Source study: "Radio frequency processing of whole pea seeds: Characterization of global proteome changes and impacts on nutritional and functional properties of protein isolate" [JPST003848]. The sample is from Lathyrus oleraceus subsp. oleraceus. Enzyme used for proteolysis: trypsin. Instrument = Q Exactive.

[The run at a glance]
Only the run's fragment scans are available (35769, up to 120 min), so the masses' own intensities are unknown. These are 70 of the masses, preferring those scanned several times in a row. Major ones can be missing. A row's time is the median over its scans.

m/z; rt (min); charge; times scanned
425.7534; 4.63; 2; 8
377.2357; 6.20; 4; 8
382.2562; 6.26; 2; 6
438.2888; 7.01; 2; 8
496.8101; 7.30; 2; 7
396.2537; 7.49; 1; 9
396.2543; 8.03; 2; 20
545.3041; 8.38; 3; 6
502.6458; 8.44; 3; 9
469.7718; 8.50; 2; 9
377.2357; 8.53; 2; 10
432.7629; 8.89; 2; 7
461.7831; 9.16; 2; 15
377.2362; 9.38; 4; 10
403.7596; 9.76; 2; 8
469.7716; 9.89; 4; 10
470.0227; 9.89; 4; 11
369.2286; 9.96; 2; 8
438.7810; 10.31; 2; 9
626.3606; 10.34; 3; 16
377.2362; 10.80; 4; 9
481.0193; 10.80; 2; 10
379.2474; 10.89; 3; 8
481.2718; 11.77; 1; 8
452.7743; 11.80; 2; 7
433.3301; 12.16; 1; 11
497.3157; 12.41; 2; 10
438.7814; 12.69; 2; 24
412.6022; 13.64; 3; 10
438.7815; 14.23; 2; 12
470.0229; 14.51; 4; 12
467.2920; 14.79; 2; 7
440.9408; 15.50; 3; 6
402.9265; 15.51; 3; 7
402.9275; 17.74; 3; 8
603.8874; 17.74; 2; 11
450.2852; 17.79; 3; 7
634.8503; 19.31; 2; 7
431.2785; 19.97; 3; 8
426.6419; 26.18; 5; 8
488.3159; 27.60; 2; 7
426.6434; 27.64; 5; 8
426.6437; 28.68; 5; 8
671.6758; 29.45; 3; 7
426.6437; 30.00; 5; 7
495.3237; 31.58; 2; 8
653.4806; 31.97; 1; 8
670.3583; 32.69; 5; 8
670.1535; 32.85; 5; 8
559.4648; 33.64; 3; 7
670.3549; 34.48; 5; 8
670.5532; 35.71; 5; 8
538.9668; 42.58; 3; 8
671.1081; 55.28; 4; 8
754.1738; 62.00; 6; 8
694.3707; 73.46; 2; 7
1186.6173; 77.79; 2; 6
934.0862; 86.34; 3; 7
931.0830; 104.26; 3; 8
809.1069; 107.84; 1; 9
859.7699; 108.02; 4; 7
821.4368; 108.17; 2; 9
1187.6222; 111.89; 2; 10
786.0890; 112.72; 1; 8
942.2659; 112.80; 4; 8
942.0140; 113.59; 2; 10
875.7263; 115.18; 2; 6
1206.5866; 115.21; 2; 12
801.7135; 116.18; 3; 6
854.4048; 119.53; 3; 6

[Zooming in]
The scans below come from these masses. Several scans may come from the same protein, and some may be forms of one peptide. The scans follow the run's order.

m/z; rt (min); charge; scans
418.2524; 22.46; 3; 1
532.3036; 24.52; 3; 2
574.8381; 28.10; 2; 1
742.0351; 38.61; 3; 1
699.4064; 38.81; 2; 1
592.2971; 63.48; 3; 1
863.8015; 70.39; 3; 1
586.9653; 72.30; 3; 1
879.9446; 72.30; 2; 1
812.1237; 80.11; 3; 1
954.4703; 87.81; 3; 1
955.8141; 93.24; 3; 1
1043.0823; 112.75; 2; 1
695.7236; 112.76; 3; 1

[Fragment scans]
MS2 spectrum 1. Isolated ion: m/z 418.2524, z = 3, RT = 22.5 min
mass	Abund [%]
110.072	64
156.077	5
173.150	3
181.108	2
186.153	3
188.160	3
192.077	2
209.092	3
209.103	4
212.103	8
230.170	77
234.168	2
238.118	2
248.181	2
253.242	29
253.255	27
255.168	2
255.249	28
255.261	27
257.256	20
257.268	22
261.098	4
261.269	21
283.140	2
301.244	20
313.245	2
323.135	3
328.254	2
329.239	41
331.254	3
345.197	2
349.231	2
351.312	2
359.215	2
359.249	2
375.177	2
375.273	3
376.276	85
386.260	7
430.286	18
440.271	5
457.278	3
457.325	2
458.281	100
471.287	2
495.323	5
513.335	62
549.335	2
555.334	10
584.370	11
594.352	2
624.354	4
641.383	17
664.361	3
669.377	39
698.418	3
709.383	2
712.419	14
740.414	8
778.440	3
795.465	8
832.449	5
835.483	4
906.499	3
Assignments: 376.276 (y1 +K(tmt)) | 513.335 (y2 +H) | 584.370 (y3 +A) | 698.418 (y4 +N) | 795.465 (y5 +P) | 329.239 (b1 +(tmt)-V) | 458.281 (b2 +E) | 555.334 (b3 +P) | 669.377 (b4 +N) | 740.414 (b5 +A) | 359.249 (y1-NH3) | 495.323 (y2-H2O) | 778.440 (y5-NH3) | 906.499 (y6-H2O) | 440.271 (b2-H2O) | 301.244 (a1) | 430.286 (a2) | 641.383 (a4) | 712.419 (a5) | 181.108 (internal AH-CO) | 209.103 (internal AH) | 212.103 (internal PN) | 283.140 (internal PNA) | 110.072 (immonium H) | 230.170 (tag ion)
Top candidate: (tmt)-VEPNAHK(tmt)
Reliability: confident, 99%
Competing matches: nothing close
Protein: STI1 domain-containing protein (KIW84_042089, A0A9D4XES0)

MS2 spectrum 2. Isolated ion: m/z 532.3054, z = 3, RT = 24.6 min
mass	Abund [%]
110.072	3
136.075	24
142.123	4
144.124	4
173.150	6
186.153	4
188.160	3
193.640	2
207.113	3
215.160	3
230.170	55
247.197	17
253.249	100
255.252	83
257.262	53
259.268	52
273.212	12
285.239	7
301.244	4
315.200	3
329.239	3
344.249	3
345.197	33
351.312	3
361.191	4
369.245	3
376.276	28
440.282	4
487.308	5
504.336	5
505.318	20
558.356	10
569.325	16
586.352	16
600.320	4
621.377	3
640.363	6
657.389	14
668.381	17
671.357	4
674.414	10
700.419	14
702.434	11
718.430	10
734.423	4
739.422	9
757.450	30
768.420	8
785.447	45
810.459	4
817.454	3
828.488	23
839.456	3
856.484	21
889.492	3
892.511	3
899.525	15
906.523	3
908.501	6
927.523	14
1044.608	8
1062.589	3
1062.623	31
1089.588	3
Assignments: 376.276 (y1 +K(tmt)) | 505.318 (y2 +E) | 668.381 (y3 +Y) | 739.422 (y4 +A) | 810.459 (y5 +A) | 193.640 (b1^2+ +(tmt)-R) | 586.352 (b3 +AE) | 657.389 (b4 +A) | 785.447 (b5 +Q) | 856.484 (b6 +A) | 927.523 (b7 +A) | 487.308 (y2-H2O) | 440.282 (b2-NH3) | 569.325 (b3-NH3) | 640.363 (b4-NH3) | 768.420 (b5-NH3) | 839.456 (b6-NH3) | 558.356 (a3) | 757.450 (a5) | 828.488 (a6) | 899.525 (a7) | 136.075 (immonium Y) | 230.170 (tag ion)
Top candidate: (tmt)-RAEAQAAYEK(tmt)
Reliability: confident, 99%
Competing matches: nothing close
Protein: STI1 domain-containing protein (KIW84_042089, A0A9D4XES0)

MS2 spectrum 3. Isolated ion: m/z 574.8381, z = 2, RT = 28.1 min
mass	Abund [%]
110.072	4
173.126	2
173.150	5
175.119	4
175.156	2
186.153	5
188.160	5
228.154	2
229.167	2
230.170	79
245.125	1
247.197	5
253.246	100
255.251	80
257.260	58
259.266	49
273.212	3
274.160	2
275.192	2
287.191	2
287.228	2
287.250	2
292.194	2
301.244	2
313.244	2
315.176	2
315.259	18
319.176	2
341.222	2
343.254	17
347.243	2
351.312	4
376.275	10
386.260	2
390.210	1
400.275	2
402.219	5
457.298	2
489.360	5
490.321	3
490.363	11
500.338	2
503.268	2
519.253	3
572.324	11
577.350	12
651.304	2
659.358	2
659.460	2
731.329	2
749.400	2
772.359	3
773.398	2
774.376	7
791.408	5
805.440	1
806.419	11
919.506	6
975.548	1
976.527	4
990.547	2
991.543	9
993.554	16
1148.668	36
Assignments: 376.275 (y1 +K(tmt)) | 490.321 (y2 +N) | 577.350 (y3 +S) | 749.400 (y5 +GD) | 806.419 (y6 +G) | 343.254 (b1 +(tmt)-L) | 400.275 (b2 +G) | 457.298 (b3 +G) | 572.324 (b4 +D) | 659.358 (b5 +S) | 773.398 (b6 +N) | 315.259 (a1) | 1148.668 (parent) | 230.170 (tag ion)
Top candidate: (tmt)-LGGDSNK(tmt)
Reliability: probable, 90%
Competing matches: nothing close
Protein: Aconitate hydratase (KIW84_024425, A0A9D4YK54)

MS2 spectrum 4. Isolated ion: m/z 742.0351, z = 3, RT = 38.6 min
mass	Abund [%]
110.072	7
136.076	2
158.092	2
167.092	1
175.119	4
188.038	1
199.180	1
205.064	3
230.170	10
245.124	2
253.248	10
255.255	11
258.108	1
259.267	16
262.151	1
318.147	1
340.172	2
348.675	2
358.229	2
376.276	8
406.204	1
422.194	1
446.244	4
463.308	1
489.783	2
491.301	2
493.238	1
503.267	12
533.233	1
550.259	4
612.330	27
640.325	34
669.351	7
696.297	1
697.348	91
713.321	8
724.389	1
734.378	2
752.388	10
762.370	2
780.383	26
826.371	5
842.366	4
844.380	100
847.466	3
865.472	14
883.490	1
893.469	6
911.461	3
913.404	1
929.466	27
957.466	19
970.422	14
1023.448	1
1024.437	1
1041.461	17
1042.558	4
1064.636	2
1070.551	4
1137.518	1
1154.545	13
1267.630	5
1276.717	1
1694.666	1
Assignments: 175.119 (y1 +R) | 262.151 (y2 +S) | 406.204 (y4 +GS) | 493.238 (y5 +S) | 550.259 (y6 +G) | 713.321 (y7 +Y) | 842.366 (y8 +E) | 913.404 (y9 +A) | 970.422 (y10 +G) | 1041.461 (y11 +A) | 1154.545 (y12 +L) | 1267.630 (y13 +I) | 446.244 (b2 +(tmt)-SE) | 503.267 (b3 +G) | 640.325 (b4 +H) | 697.348 (b5 +G) | 844.380 (b6 +M(ox)) | 957.466 (b7 +I) | 1070.551 (b8 +I) | 158.092 (y1-NH3) | 245.124 (y2-NH3) | 533.233 (y6-NH3) | 696.297 (y7-NH3) | 1023.448 (y11-H2O) | 1024.437 (y11-NH3) | 1137.518 (y12-NH3) | 340.172 (b5-H2O^2+) | 780.383 (b6-CH4SO) | 826.371 (b6-H2O) | 893.469 (b7-CH4SO) | 612.330 (a4) | 669.351 (a5) | 929.466 (a7) | 1042.558 (a8) | 205.064 (internal GM(ox)) | 258.108 (internal GAE) | 318.147 (internal GM(ox)I) | 110.072 (immonium H) | 136.076 (immonium Y) | 230.170 (tag ion)
Top candidate: (tmt)-SEGHGM(ox)IILAGAEYGSGSSR
Reliability: confident, 99%
Competing matches: nothing close
Protein: Aconitate hydratase (KIW84_024425, A0A9D4YK54)

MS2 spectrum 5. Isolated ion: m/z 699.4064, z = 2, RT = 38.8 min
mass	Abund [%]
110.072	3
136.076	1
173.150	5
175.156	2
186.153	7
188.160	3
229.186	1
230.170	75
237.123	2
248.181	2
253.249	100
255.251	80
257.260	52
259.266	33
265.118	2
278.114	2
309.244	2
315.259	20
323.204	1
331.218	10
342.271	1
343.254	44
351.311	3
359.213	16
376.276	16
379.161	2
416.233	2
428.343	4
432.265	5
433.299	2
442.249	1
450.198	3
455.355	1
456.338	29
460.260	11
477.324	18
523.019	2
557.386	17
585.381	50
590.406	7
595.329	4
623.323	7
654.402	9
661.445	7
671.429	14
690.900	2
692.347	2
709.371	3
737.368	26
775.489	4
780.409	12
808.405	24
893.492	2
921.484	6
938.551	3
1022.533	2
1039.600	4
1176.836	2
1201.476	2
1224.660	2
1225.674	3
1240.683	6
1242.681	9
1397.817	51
Assignments: 376.276 (y1 +K(tmt)) | 477.324 (y2 +T) | 590.406 (y3 +I) | 661.445 (y4 +A) | 775.489 (y5 +N) | 938.551 (y6 +Y) | 1039.600 (y7 +T) | 359.213 (b1 +(tmt)-E) | 460.260 (b2 +T) | 623.323 (b3 +Y) | 737.368 (b4 +N) | 808.405 (b5 +A) | 921.484 (b6 +I) | 1022.533 (b7 +T) | 442.249 (b2-H2O) | 331.218 (a1) | 432.265 (a2) | 595.329 (a3) | 709.371 (a4) | 780.409 (a5) | 893.492 (a6) | 379.161 (internal TYN) | 450.198 (internal TYNA) | 136.076 (immonium Y) | 230.170 (tag ion)
Top candidate: (tmt)-ETYNAITK(tmt)
Reliability: confident, 99%
Competing matches: nothing close
Protein: Aconitate hydratase (KIW84_024425, A0A9D4YK54)

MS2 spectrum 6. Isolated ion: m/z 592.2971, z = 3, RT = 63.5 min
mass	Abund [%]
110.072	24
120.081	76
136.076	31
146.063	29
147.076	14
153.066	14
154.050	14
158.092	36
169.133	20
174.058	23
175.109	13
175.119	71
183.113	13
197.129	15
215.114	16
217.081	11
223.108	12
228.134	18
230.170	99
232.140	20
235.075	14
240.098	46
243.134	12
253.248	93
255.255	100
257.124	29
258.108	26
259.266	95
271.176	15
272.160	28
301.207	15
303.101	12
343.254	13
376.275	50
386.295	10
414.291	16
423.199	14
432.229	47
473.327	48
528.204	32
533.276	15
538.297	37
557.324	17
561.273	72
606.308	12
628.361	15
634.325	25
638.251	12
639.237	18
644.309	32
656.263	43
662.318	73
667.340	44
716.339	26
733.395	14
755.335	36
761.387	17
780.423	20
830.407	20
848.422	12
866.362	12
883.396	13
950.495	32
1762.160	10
Assignments: 175.119 (y1 +R) | 538.297 (y4 +SYL) | 667.340 (y5 +E) | 780.423 (y6 +I) | 432.229 (b2 +(tmt)-SD) | 561.273 (b3 +E) | 662.318 (b4 +T) | 761.387 (b5 +V) | 848.422 (b6 +S) | 158.092 (y1-NH3) | 271.176 (y2-NH3) | 950.495 (y8-CH4SO) | 644.309 (b4-H2O) | 830.407 (b6-H2O) | 533.276 (a3) | 634.325 (a4) | 733.395 (a5) | 136.076 (immonium Y) | 230.170 (tag ion)
Top candidate: (tmt)-SDETVSM(ox)IESYLR
Reliability: confident, 99%
Competing matches: nothing close
Protein: Aconitate hydratase (KIW84_024425, A0A9D4YK54)

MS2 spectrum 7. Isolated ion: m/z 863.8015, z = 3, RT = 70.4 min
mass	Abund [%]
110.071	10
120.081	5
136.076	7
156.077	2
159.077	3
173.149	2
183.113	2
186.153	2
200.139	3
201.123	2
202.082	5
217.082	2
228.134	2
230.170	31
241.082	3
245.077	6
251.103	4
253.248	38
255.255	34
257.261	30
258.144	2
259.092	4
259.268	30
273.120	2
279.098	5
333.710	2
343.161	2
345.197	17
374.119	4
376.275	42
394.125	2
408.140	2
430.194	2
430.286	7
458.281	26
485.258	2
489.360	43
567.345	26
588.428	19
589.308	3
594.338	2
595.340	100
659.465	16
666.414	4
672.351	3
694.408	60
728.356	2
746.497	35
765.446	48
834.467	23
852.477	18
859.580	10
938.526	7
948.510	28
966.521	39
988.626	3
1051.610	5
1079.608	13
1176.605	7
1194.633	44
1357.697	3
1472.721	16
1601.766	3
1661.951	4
Assignments: 376.275 (y1 +K(tmt)) | 489.360 (y2 +L) | 588.428 (y3 +V) | 659.465 (y4 +A) | 746.497 (y5 +S) | 859.580 (y6 +I) | 988.626 (y7 +E) | 345.197 (b1 +(tmt)-D) | 458.281 (b2 +L) | 595.340 (b3 +H) | 694.408 (b4 +V) | 765.446 (b5 +A) | 852.477 (b6 +S) | 966.521 (b7 +N) | 1079.608 (b8 +I) | 1194.633 (b9 +D) | 1357.697 (b10 +Y) | 1472.721 (b11 +D) | 1601.766 (b12 +E) | 834.467 (b6-H2O) | 589.308 (b9-NH3^2+) | 728.356 (b11-NH3^2+) | 567.345 (a3) | 666.414 (a4) | 938.526 (a7) | 1051.610 (a8) | 159.077 (internal AS) | 183.113 (internal IS-H2O) | 200.139 (internal NI-CO) | 201.123 (internal IS) | 202.082 (internal SN) | 217.082 (internal DE-CO) | 228.134 (internal NI) | 241.082 (internal EE-H2O) | 245.077 (internal DE) | 251.103 (internal DY-CO) | 258.144 (internal VAS) | 259.092 (internal EE) | 273.120 (internal ASN) | 279.098 (internal DY) | 343.161 (internal NID) | 374.119 (internal DEE) | 394.125 (internal DYD) | 408.140 (internal YDE) | 430.194 (internal SNID) | 110.071 (immonium H) | 136.076 (immonium Y) | 230.170 (tag ion)
Top candidate: (tmt)-DLHVASNIDYDEEISAVLK(tmt)
Reliability: confident, 99%
Competing matches: nothing close
Protein: STI1 domain-containing protein (KIW84_042089, A0A9D4XES0)

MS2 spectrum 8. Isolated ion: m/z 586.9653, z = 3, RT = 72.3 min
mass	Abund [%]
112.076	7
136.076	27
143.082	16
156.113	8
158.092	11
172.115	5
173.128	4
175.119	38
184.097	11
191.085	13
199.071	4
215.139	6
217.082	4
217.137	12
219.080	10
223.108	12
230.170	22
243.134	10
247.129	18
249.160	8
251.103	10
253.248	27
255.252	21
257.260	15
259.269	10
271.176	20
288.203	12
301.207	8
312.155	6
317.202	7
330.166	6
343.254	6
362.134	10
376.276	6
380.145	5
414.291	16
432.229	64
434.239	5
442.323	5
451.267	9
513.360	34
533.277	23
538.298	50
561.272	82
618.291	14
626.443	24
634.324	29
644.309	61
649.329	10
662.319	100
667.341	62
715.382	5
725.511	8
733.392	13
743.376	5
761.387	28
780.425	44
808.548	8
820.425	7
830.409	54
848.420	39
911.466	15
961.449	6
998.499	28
Relative to scan 6, this peptide measures about 16.00 Da lighter. Shared peaks include scan 6's b3, b4, b5, b6, y1, y4, y5 and y6.
Assignments: 175.119 (y1 +R) | 288.203 (y2 +L) | 451.267 (y3 +Y) | 538.298 (y4 +S) | 667.341 (y5 +E) | 780.425 (y6 +I) | 911.466 (y7 +M) | 998.499 (y8 +S) | 317.202 (b1 +(tmt)-S) | 432.229 (b2 +D) | 561.272 (b3 +E) | 662.319 (b4 +T) | 761.387 (b5 +V) | 848.420 (b6 +S) | 158.092 (y1-NH3) | 271.176 (y2-NH3) | 434.239 (y3-NH3) | 649.329 (y5-H2O) | 644.309 (b4-H2O) | 743.376 (b5-H2O) | 830.409 (b6-H2O) | 961.449 (b7-H2O) | 533.277 (a3) | 634.324 (a4) | 733.392 (a5) | 820.425 (a6) | 191.085 (internal SM-CO) | 199.071 (internal ES-H2O) | 215.139 (internal IE-CO) | 217.082 (internal ES) | 219.080 (internal SM) | 223.108 (internal SY-CO) | 243.134 (internal IE) | 251.103 (internal SY) | 312.155 (internal ETV-H2O) | 330.166 (internal ETV) | 362.134 (internal ESY-H2O) | 380.145 (internal ESY) | 136.076 (immonium Y) | 230.170 (tag ion)
Top candidate: (tmt)-SDETVSMIESYLR
Reliability: confident, 99%
Competing matches: nothing close
Protein: Aconitate hydratase (KIW84_024425, A0A9D4YK54)

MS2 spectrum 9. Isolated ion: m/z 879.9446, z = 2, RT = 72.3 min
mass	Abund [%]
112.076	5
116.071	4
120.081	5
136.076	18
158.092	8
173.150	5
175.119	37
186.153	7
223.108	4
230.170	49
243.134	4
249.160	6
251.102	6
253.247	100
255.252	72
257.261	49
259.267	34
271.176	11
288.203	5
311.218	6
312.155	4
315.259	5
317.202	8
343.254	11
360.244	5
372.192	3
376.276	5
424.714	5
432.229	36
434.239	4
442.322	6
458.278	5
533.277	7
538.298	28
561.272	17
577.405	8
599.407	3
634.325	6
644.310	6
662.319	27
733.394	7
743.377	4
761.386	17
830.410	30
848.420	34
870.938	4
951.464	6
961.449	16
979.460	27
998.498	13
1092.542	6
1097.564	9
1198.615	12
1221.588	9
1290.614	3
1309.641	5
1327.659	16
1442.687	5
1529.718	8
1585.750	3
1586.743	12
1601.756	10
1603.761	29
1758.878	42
The same neutral mass as scan 8, in a different charge state and at about the same time. Recurring here: scan 8's b3, b4, b5, b6, y1, y2, y4 and y8.
Assignments: 175.119 (y1 +R) | 288.203 (y2 +L) | 538.298 (y4 +SY) | 998.498 (y8) | 1097.564 (y9 +V) | 1198.615 (y10 +T) | 1327.659 (y11 +E) | 1442.687 (y12 +D) | 317.202 (b1 +(tmt)-S) | 432.229 (b2 +D) | 561.272 (b3 +E) | 662.319 (b4 +T) | 761.386 (b5 +V) | 848.420 (b6 +S) | 979.460 (b7 +M) | 1092.542 (b8 +I) | 1221.588 (b9 +E) | 158.092 (y1-NH3) | 271.176 (y2-NH3) | 434.239 (y3-NH3) | 1309.641 (y11-H2O) | 644.310 (b4-H2O) | 743.377 (b5-H2O) | 830.410 (b6-H2O) | 961.449 (b7-H2O) | 1290.614 (b10-H2O) | 533.277 (a3) | 634.325 (a4) | 733.394 (a5) | 951.464 (a7) | 870.938 (parent-H2O^2+) | 1758.878 (parent) | 223.108 (internal SY-CO) | 243.134 (internal IE) | 251.102 (internal SY) | 136.076 (immonium Y) | 230.170 (tag ion)
Top candidate: (tmt)-SDETVSMIESYLR
Reliability: confident, 99%
Competing matches: nothing close
Protein: Aconitate hydratase (KIW84_024425, A0A9D4YK54)

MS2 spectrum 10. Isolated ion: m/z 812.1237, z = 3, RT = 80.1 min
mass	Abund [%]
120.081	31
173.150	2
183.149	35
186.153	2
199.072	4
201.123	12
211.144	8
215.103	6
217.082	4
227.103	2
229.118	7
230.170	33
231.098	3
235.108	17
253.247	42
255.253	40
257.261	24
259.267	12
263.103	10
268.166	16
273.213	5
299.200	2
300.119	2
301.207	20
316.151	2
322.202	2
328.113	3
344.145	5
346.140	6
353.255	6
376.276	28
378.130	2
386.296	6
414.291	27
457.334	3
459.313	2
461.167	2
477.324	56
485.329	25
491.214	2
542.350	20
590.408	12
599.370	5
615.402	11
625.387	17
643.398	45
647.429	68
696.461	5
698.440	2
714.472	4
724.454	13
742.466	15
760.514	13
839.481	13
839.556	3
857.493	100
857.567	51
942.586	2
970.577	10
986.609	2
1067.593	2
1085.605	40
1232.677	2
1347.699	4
Assignments: 376.276 (y1 +K(tmt)) | 477.324 (y2 +T) | 590.408 (y3 +I) | 647.429 (y4 +G) | 760.514 (y5 +I) | 857.567 (y6 +P) | 986.609 (y7 +E) | 301.207 (b1 +(tmt)-A) | 414.291 (b2 +L) | 485.329 (b3 +A) | 542.350 (b4 +G) | 643.398 (b5 +T) | 742.466 (b6 +V) | 857.493 (b7 +D) | 970.577 (b8 +I) | 1085.605 (b9 +D) | 1232.677 (b10 +F) | 1347.699 (b11 +D) | 459.313 (y2-H2O) | 839.556 (y6-H2O) | 625.387 (b5-H2O) | 724.454 (b6-H2O) | 839.481 (b7-H2O) | 273.213 (a1) | 386.296 (a2) | 457.334 (a3) | 615.402 (a5) | 714.472 (a6) | 942.586 (a8) | 183.149 (internal PI-CO) | 199.072 (internal DT-H2O) | 201.123 (internal TV) | 211.144 (internal PI) | 215.103 (internal VD) | 217.082 (internal DT) | 227.103 (internal EP) | 229.118 (internal DI) | 231.098 (internal TE) | 235.108 (internal DF-CO) | 263.103 (internal DF) | 268.166 (internal PIG) | 316.151 (internal TVD) | 344.145 (internal DID) | 378.130 (internal DFD) | 491.214 (internal DIDF) | 120.081 (immonium F) | 230.170 (tag ion)
Top candidate: (tmt)-ALAGTVDIDFDTEPIGITK(tmt)
Reliability: confident, 99%
Competing matches: nothing close
Protein: Aconitate hydratase (KIW84_024425, A0A9D4YK54)

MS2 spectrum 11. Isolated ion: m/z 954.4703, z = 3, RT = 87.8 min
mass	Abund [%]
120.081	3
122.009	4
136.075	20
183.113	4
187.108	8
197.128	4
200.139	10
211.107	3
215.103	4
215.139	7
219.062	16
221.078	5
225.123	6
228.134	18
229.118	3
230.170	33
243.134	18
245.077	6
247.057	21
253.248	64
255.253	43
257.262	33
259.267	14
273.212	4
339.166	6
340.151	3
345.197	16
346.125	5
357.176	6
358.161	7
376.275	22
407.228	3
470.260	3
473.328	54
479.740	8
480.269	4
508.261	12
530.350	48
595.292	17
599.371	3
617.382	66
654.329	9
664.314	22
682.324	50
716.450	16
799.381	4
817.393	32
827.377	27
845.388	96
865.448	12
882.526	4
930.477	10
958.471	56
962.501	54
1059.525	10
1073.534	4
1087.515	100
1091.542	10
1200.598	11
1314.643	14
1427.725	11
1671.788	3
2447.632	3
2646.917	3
Assignments: 376.275 (y1 +K[+229.1629]) | 473.328 (y2 +P) | 530.350 (y3 +G) | 617.382 (y4 +S) | 716.450 (y5 +V) | 865.448 (y6 +C[+45.9877]) | 962.501 (y7 +P) | 1091.542 (y8 +E) | 345.197 (b1 +[+229.1629]-D) | 508.261 (b2 +Y) | 595.292 (b3 +S) | 682.324 (b4 +S) | 845.388 (b5 +Y) | 958.471 (b6 +L) | 1087.515 (b7 +E) | 1200.598 (b8 +L) | 1314.643 (b9 +N) | 1427.725 (b10 +L) | 1671.788 (b12 +ED) | 599.371 (y4-H2O) | 1073.534 (y8-H2O) | 664.314 (b4-H2O) | 827.377 (b5-H2O) | 480.269 (a2) | 654.329 (a4) | 817.393 (a5) | 930.477 (a6) | 1059.525 (a7) | 187.108 (internal VS) | 200.139 (internal LN-CO) | 211.107 (internal VE-H2O) | 215.103 (internal DV) | 215.139 (internal LE-CO) | 219.062 (internal PC[+45.9877]-CO) | 225.123 (internal LE-H2O) | 228.134 (internal LN) | 229.118 (internal VE) | 243.134 (internal LE) | 245.077 (internal ED) | 247.057 (internal PC[+45.9877]) | 339.166 (internal ELN-H2O) | 340.151 (internal LED-H2O) | 346.125 (internal PC[+45.9877]V) | 357.176 (internal ELN) | 358.161 (internal LED) | 470.260 (internal LELN) | 136.075 (immonium Y) | 230.170 (tag ion)
Top candidate: [+229.1629]-DYSSYLELNLEDVEPC[+45.9877]VSGPK[+229.1629]
Reliability: probable, 90%
Competing matches: nothing close
Protein: Aconitate hydratase (KIW84_024425, A0A9D4YK54)

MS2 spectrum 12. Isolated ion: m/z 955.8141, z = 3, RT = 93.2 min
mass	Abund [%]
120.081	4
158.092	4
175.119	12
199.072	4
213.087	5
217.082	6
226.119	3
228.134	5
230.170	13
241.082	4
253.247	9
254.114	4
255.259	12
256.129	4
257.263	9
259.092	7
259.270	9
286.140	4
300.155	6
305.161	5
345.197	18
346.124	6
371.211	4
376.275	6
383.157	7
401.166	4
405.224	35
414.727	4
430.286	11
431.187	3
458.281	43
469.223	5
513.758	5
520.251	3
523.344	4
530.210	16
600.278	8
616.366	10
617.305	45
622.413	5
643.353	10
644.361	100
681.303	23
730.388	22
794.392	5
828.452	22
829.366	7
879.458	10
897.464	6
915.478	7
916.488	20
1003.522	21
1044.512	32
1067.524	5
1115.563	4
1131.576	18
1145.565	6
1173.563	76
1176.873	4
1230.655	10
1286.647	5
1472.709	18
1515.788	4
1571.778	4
Assignments: 175.119 (y1 +R) | 469.223 (y3 +M(ox)F) | 681.303 (y5 +PD) | 794.392 (y6 +L) | 1067.524 (y9 +SSV) | 345.197 (b1 +(tmt)-D) | 458.281 (b2 +I) | 644.361 (b3 +W) | 828.452 (b5 +PS) | 915.478 (b6 +S) | 1044.512 (b7 +E) | 1173.563 (b8 +E) | 1286.647 (b9 +I) | 1472.709 (b11 +AD) | 1571.778 (b12 +V) | 158.092 (y1-NH3) | 305.161 (y2-NH3) | 405.224 (y3-CH4SO) | 520.251 (y4-CH4SO) | 617.305 (y5-CH4SO) | 730.388 (y6-CH4SO) | 916.488 (y8-CH4SO) | 1003.522 (y9-CH4SO) | 1131.576 (y10-CH4SO) | 1230.655 (y11-CH4SO) | 1515.788 (y14-CH4SO) | 897.464 (b6-H2O) | 430.286 (a2) | 616.366 (a3) | 1145.565 (a8) | 199.072 (internal SE-H2O) | 213.087 (internal PD) | 217.082 (internal SE) | 228.134 (internal VQ) | 241.082 (internal EE-H2O) | 259.092 (internal EE) | 286.140 (internal ADV) | 300.155 (internal IAD) | 346.124 (internal SEE) | 401.166 (internal PSSE) | 530.210 (internal PSSEE) | 120.081 (immonium F) | 230.170 (tag ion)
Top candidate: (tmt)-DIWPSSEEIADVVQSSVLPDM(ox)FR
Reliability: confident, 99%
Competing matches: nothing close
Protein: Aconitate hydratase (KIW84_024425, A0A9D4YK54)

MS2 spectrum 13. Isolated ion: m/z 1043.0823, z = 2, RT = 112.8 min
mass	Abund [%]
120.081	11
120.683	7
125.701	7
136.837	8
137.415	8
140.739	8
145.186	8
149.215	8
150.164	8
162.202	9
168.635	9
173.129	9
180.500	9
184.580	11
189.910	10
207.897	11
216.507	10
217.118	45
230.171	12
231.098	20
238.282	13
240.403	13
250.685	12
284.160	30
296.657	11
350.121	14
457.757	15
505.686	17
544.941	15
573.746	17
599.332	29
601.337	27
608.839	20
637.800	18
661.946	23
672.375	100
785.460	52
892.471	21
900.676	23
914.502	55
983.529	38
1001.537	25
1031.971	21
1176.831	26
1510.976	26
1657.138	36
Assignments: 217.118 (y2 +PT) | 601.337 (b3 +(tmt)-LEE) | 672.375 (b4 +A) | 785.460 (b5 +I) | 914.502 (b6 +E) | 1001.537 (b7 +S) | 983.529 (b7-H2O) | 230.171 (tag ion)
Top candidate: (tmt)-LEEAIESLTEAIILNPT
Reliability: likely, 80%
Competing matches: anything else, unlikely, 20%
Protein: STI1 domain-containing protein (KIW84_042089, A0A9D4XES0), if the peptide is right

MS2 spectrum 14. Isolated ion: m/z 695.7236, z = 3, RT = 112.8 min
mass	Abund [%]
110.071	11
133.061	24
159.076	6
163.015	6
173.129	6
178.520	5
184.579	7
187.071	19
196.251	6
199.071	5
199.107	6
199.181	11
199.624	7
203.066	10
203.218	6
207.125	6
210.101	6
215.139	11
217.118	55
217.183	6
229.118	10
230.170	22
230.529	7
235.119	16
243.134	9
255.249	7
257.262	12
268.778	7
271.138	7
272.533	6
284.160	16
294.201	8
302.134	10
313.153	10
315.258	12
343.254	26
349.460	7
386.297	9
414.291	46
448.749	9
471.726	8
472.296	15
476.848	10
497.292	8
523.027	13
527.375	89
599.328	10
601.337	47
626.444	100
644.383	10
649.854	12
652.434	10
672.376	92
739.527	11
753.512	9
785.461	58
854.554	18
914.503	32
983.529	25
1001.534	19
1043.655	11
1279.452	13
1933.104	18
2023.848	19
Assignments: 217.118 (y2 +PT) | 343.254 (b1 +(tmt)-L) | 472.296 (b2 +E) | 601.337 (b3 +E) | 672.376 (b4 +A) | 785.461 (b5 +I) | 914.503 (b6 +E) | 1001.534 (b7 +S) | 199.107 (y2-H2O) | 313.153 (y3-H2O) | 983.529 (b7-H2O) | 315.258 (a1) | 644.383 (a4) | 302.134 (internal TEA) | 230.170 (tag ion)
Top candidate: (tmt)-LEEAIESLTEAIILNPT
Reliability: confident, 99%
Competing matches: nothing close
Protein: STI1 domain-containing protein (KIW84_042089, A0A9D4XES0)

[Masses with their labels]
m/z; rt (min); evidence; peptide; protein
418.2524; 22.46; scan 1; (tmt)-VEPNAHK(tmt); STI1 domain-containing protein (A0A9D4XES0)
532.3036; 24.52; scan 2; (tmt)-RAEAQAAYEK(tmt); STI1 domain-containing protein (A0A9D4XES0)
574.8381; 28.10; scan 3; (tmt)-LGGDSNK(tmt); Aconitate hydratase (A0A9D4YK54)
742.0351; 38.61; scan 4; (tmt)-SEGHGM(ox)IILAGAEYGSGSSR; Aconitate hydratase (A0A9D4YK54)
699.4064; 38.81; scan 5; (tmt)-ETYNAITK(tmt); Aconitate hydratase (A0A9D4YK54)
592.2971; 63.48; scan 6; (tmt)-SDETVSM(ox)IESYLR; Aconitate hydratase (A0A9D4YK54)
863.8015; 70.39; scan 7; (tmt)-DLHVASNIDYDEEISAVLK(tmt); STI1 domain-containing protein (A0A9D4XES0)
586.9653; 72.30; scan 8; (tmt)-SDETVSMIESYLR; Aconitate hydratase (A0A9D4YK54)
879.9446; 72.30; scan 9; (tmt)-SDETVSMIESYLR; Aconitate hydratase (A0A9D4YK54)
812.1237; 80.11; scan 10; (tmt)-ALAGTVDIDFDTEPIGITK(tmt); Aconitate hydratase (A0A9D4YK54)
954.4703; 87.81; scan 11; [+229.1629]-DYSSYLELNLEDVEPC[+45.9877]VSGPK[+229.1629]; Aconitate hydratase (A0A9D4YK54)
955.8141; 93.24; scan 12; (tmt)-DIWPSSEEIADVVQSSVLPDM(ox)FR; Aconitate hydratase (A0A9D4YK54)
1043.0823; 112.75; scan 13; (tmt)-LEEAIESLTEAIILNPT (uncertain); STI1 domain-containing protein (A0A9D4XES0), if the peptide is right
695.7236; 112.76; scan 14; (tmt)-LEEAIESLTEAIILNPT; STI1 domain-containing protein (A0A9D4XES0)

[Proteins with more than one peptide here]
- Scans 1, 2, 7 and 14: 4 peptides of STI1 domain-containing protein (KIW84_042089, A0A9D4XES0). These scans cover residues 130-146, 204-222, 224-230 and 258-267 of its 441 residues. Scan 13 may belong here too.
- Scans 3, 4, 5, 6, 8, 9, 10, 11 and 12: 7 peptides of Aconitate hydratase (KIW84_024425, A0A9D4YK54). These scans cover residues 112-118, 331-343, 359-379, 566-584, 593-623 and 767-786 of its 901 residues.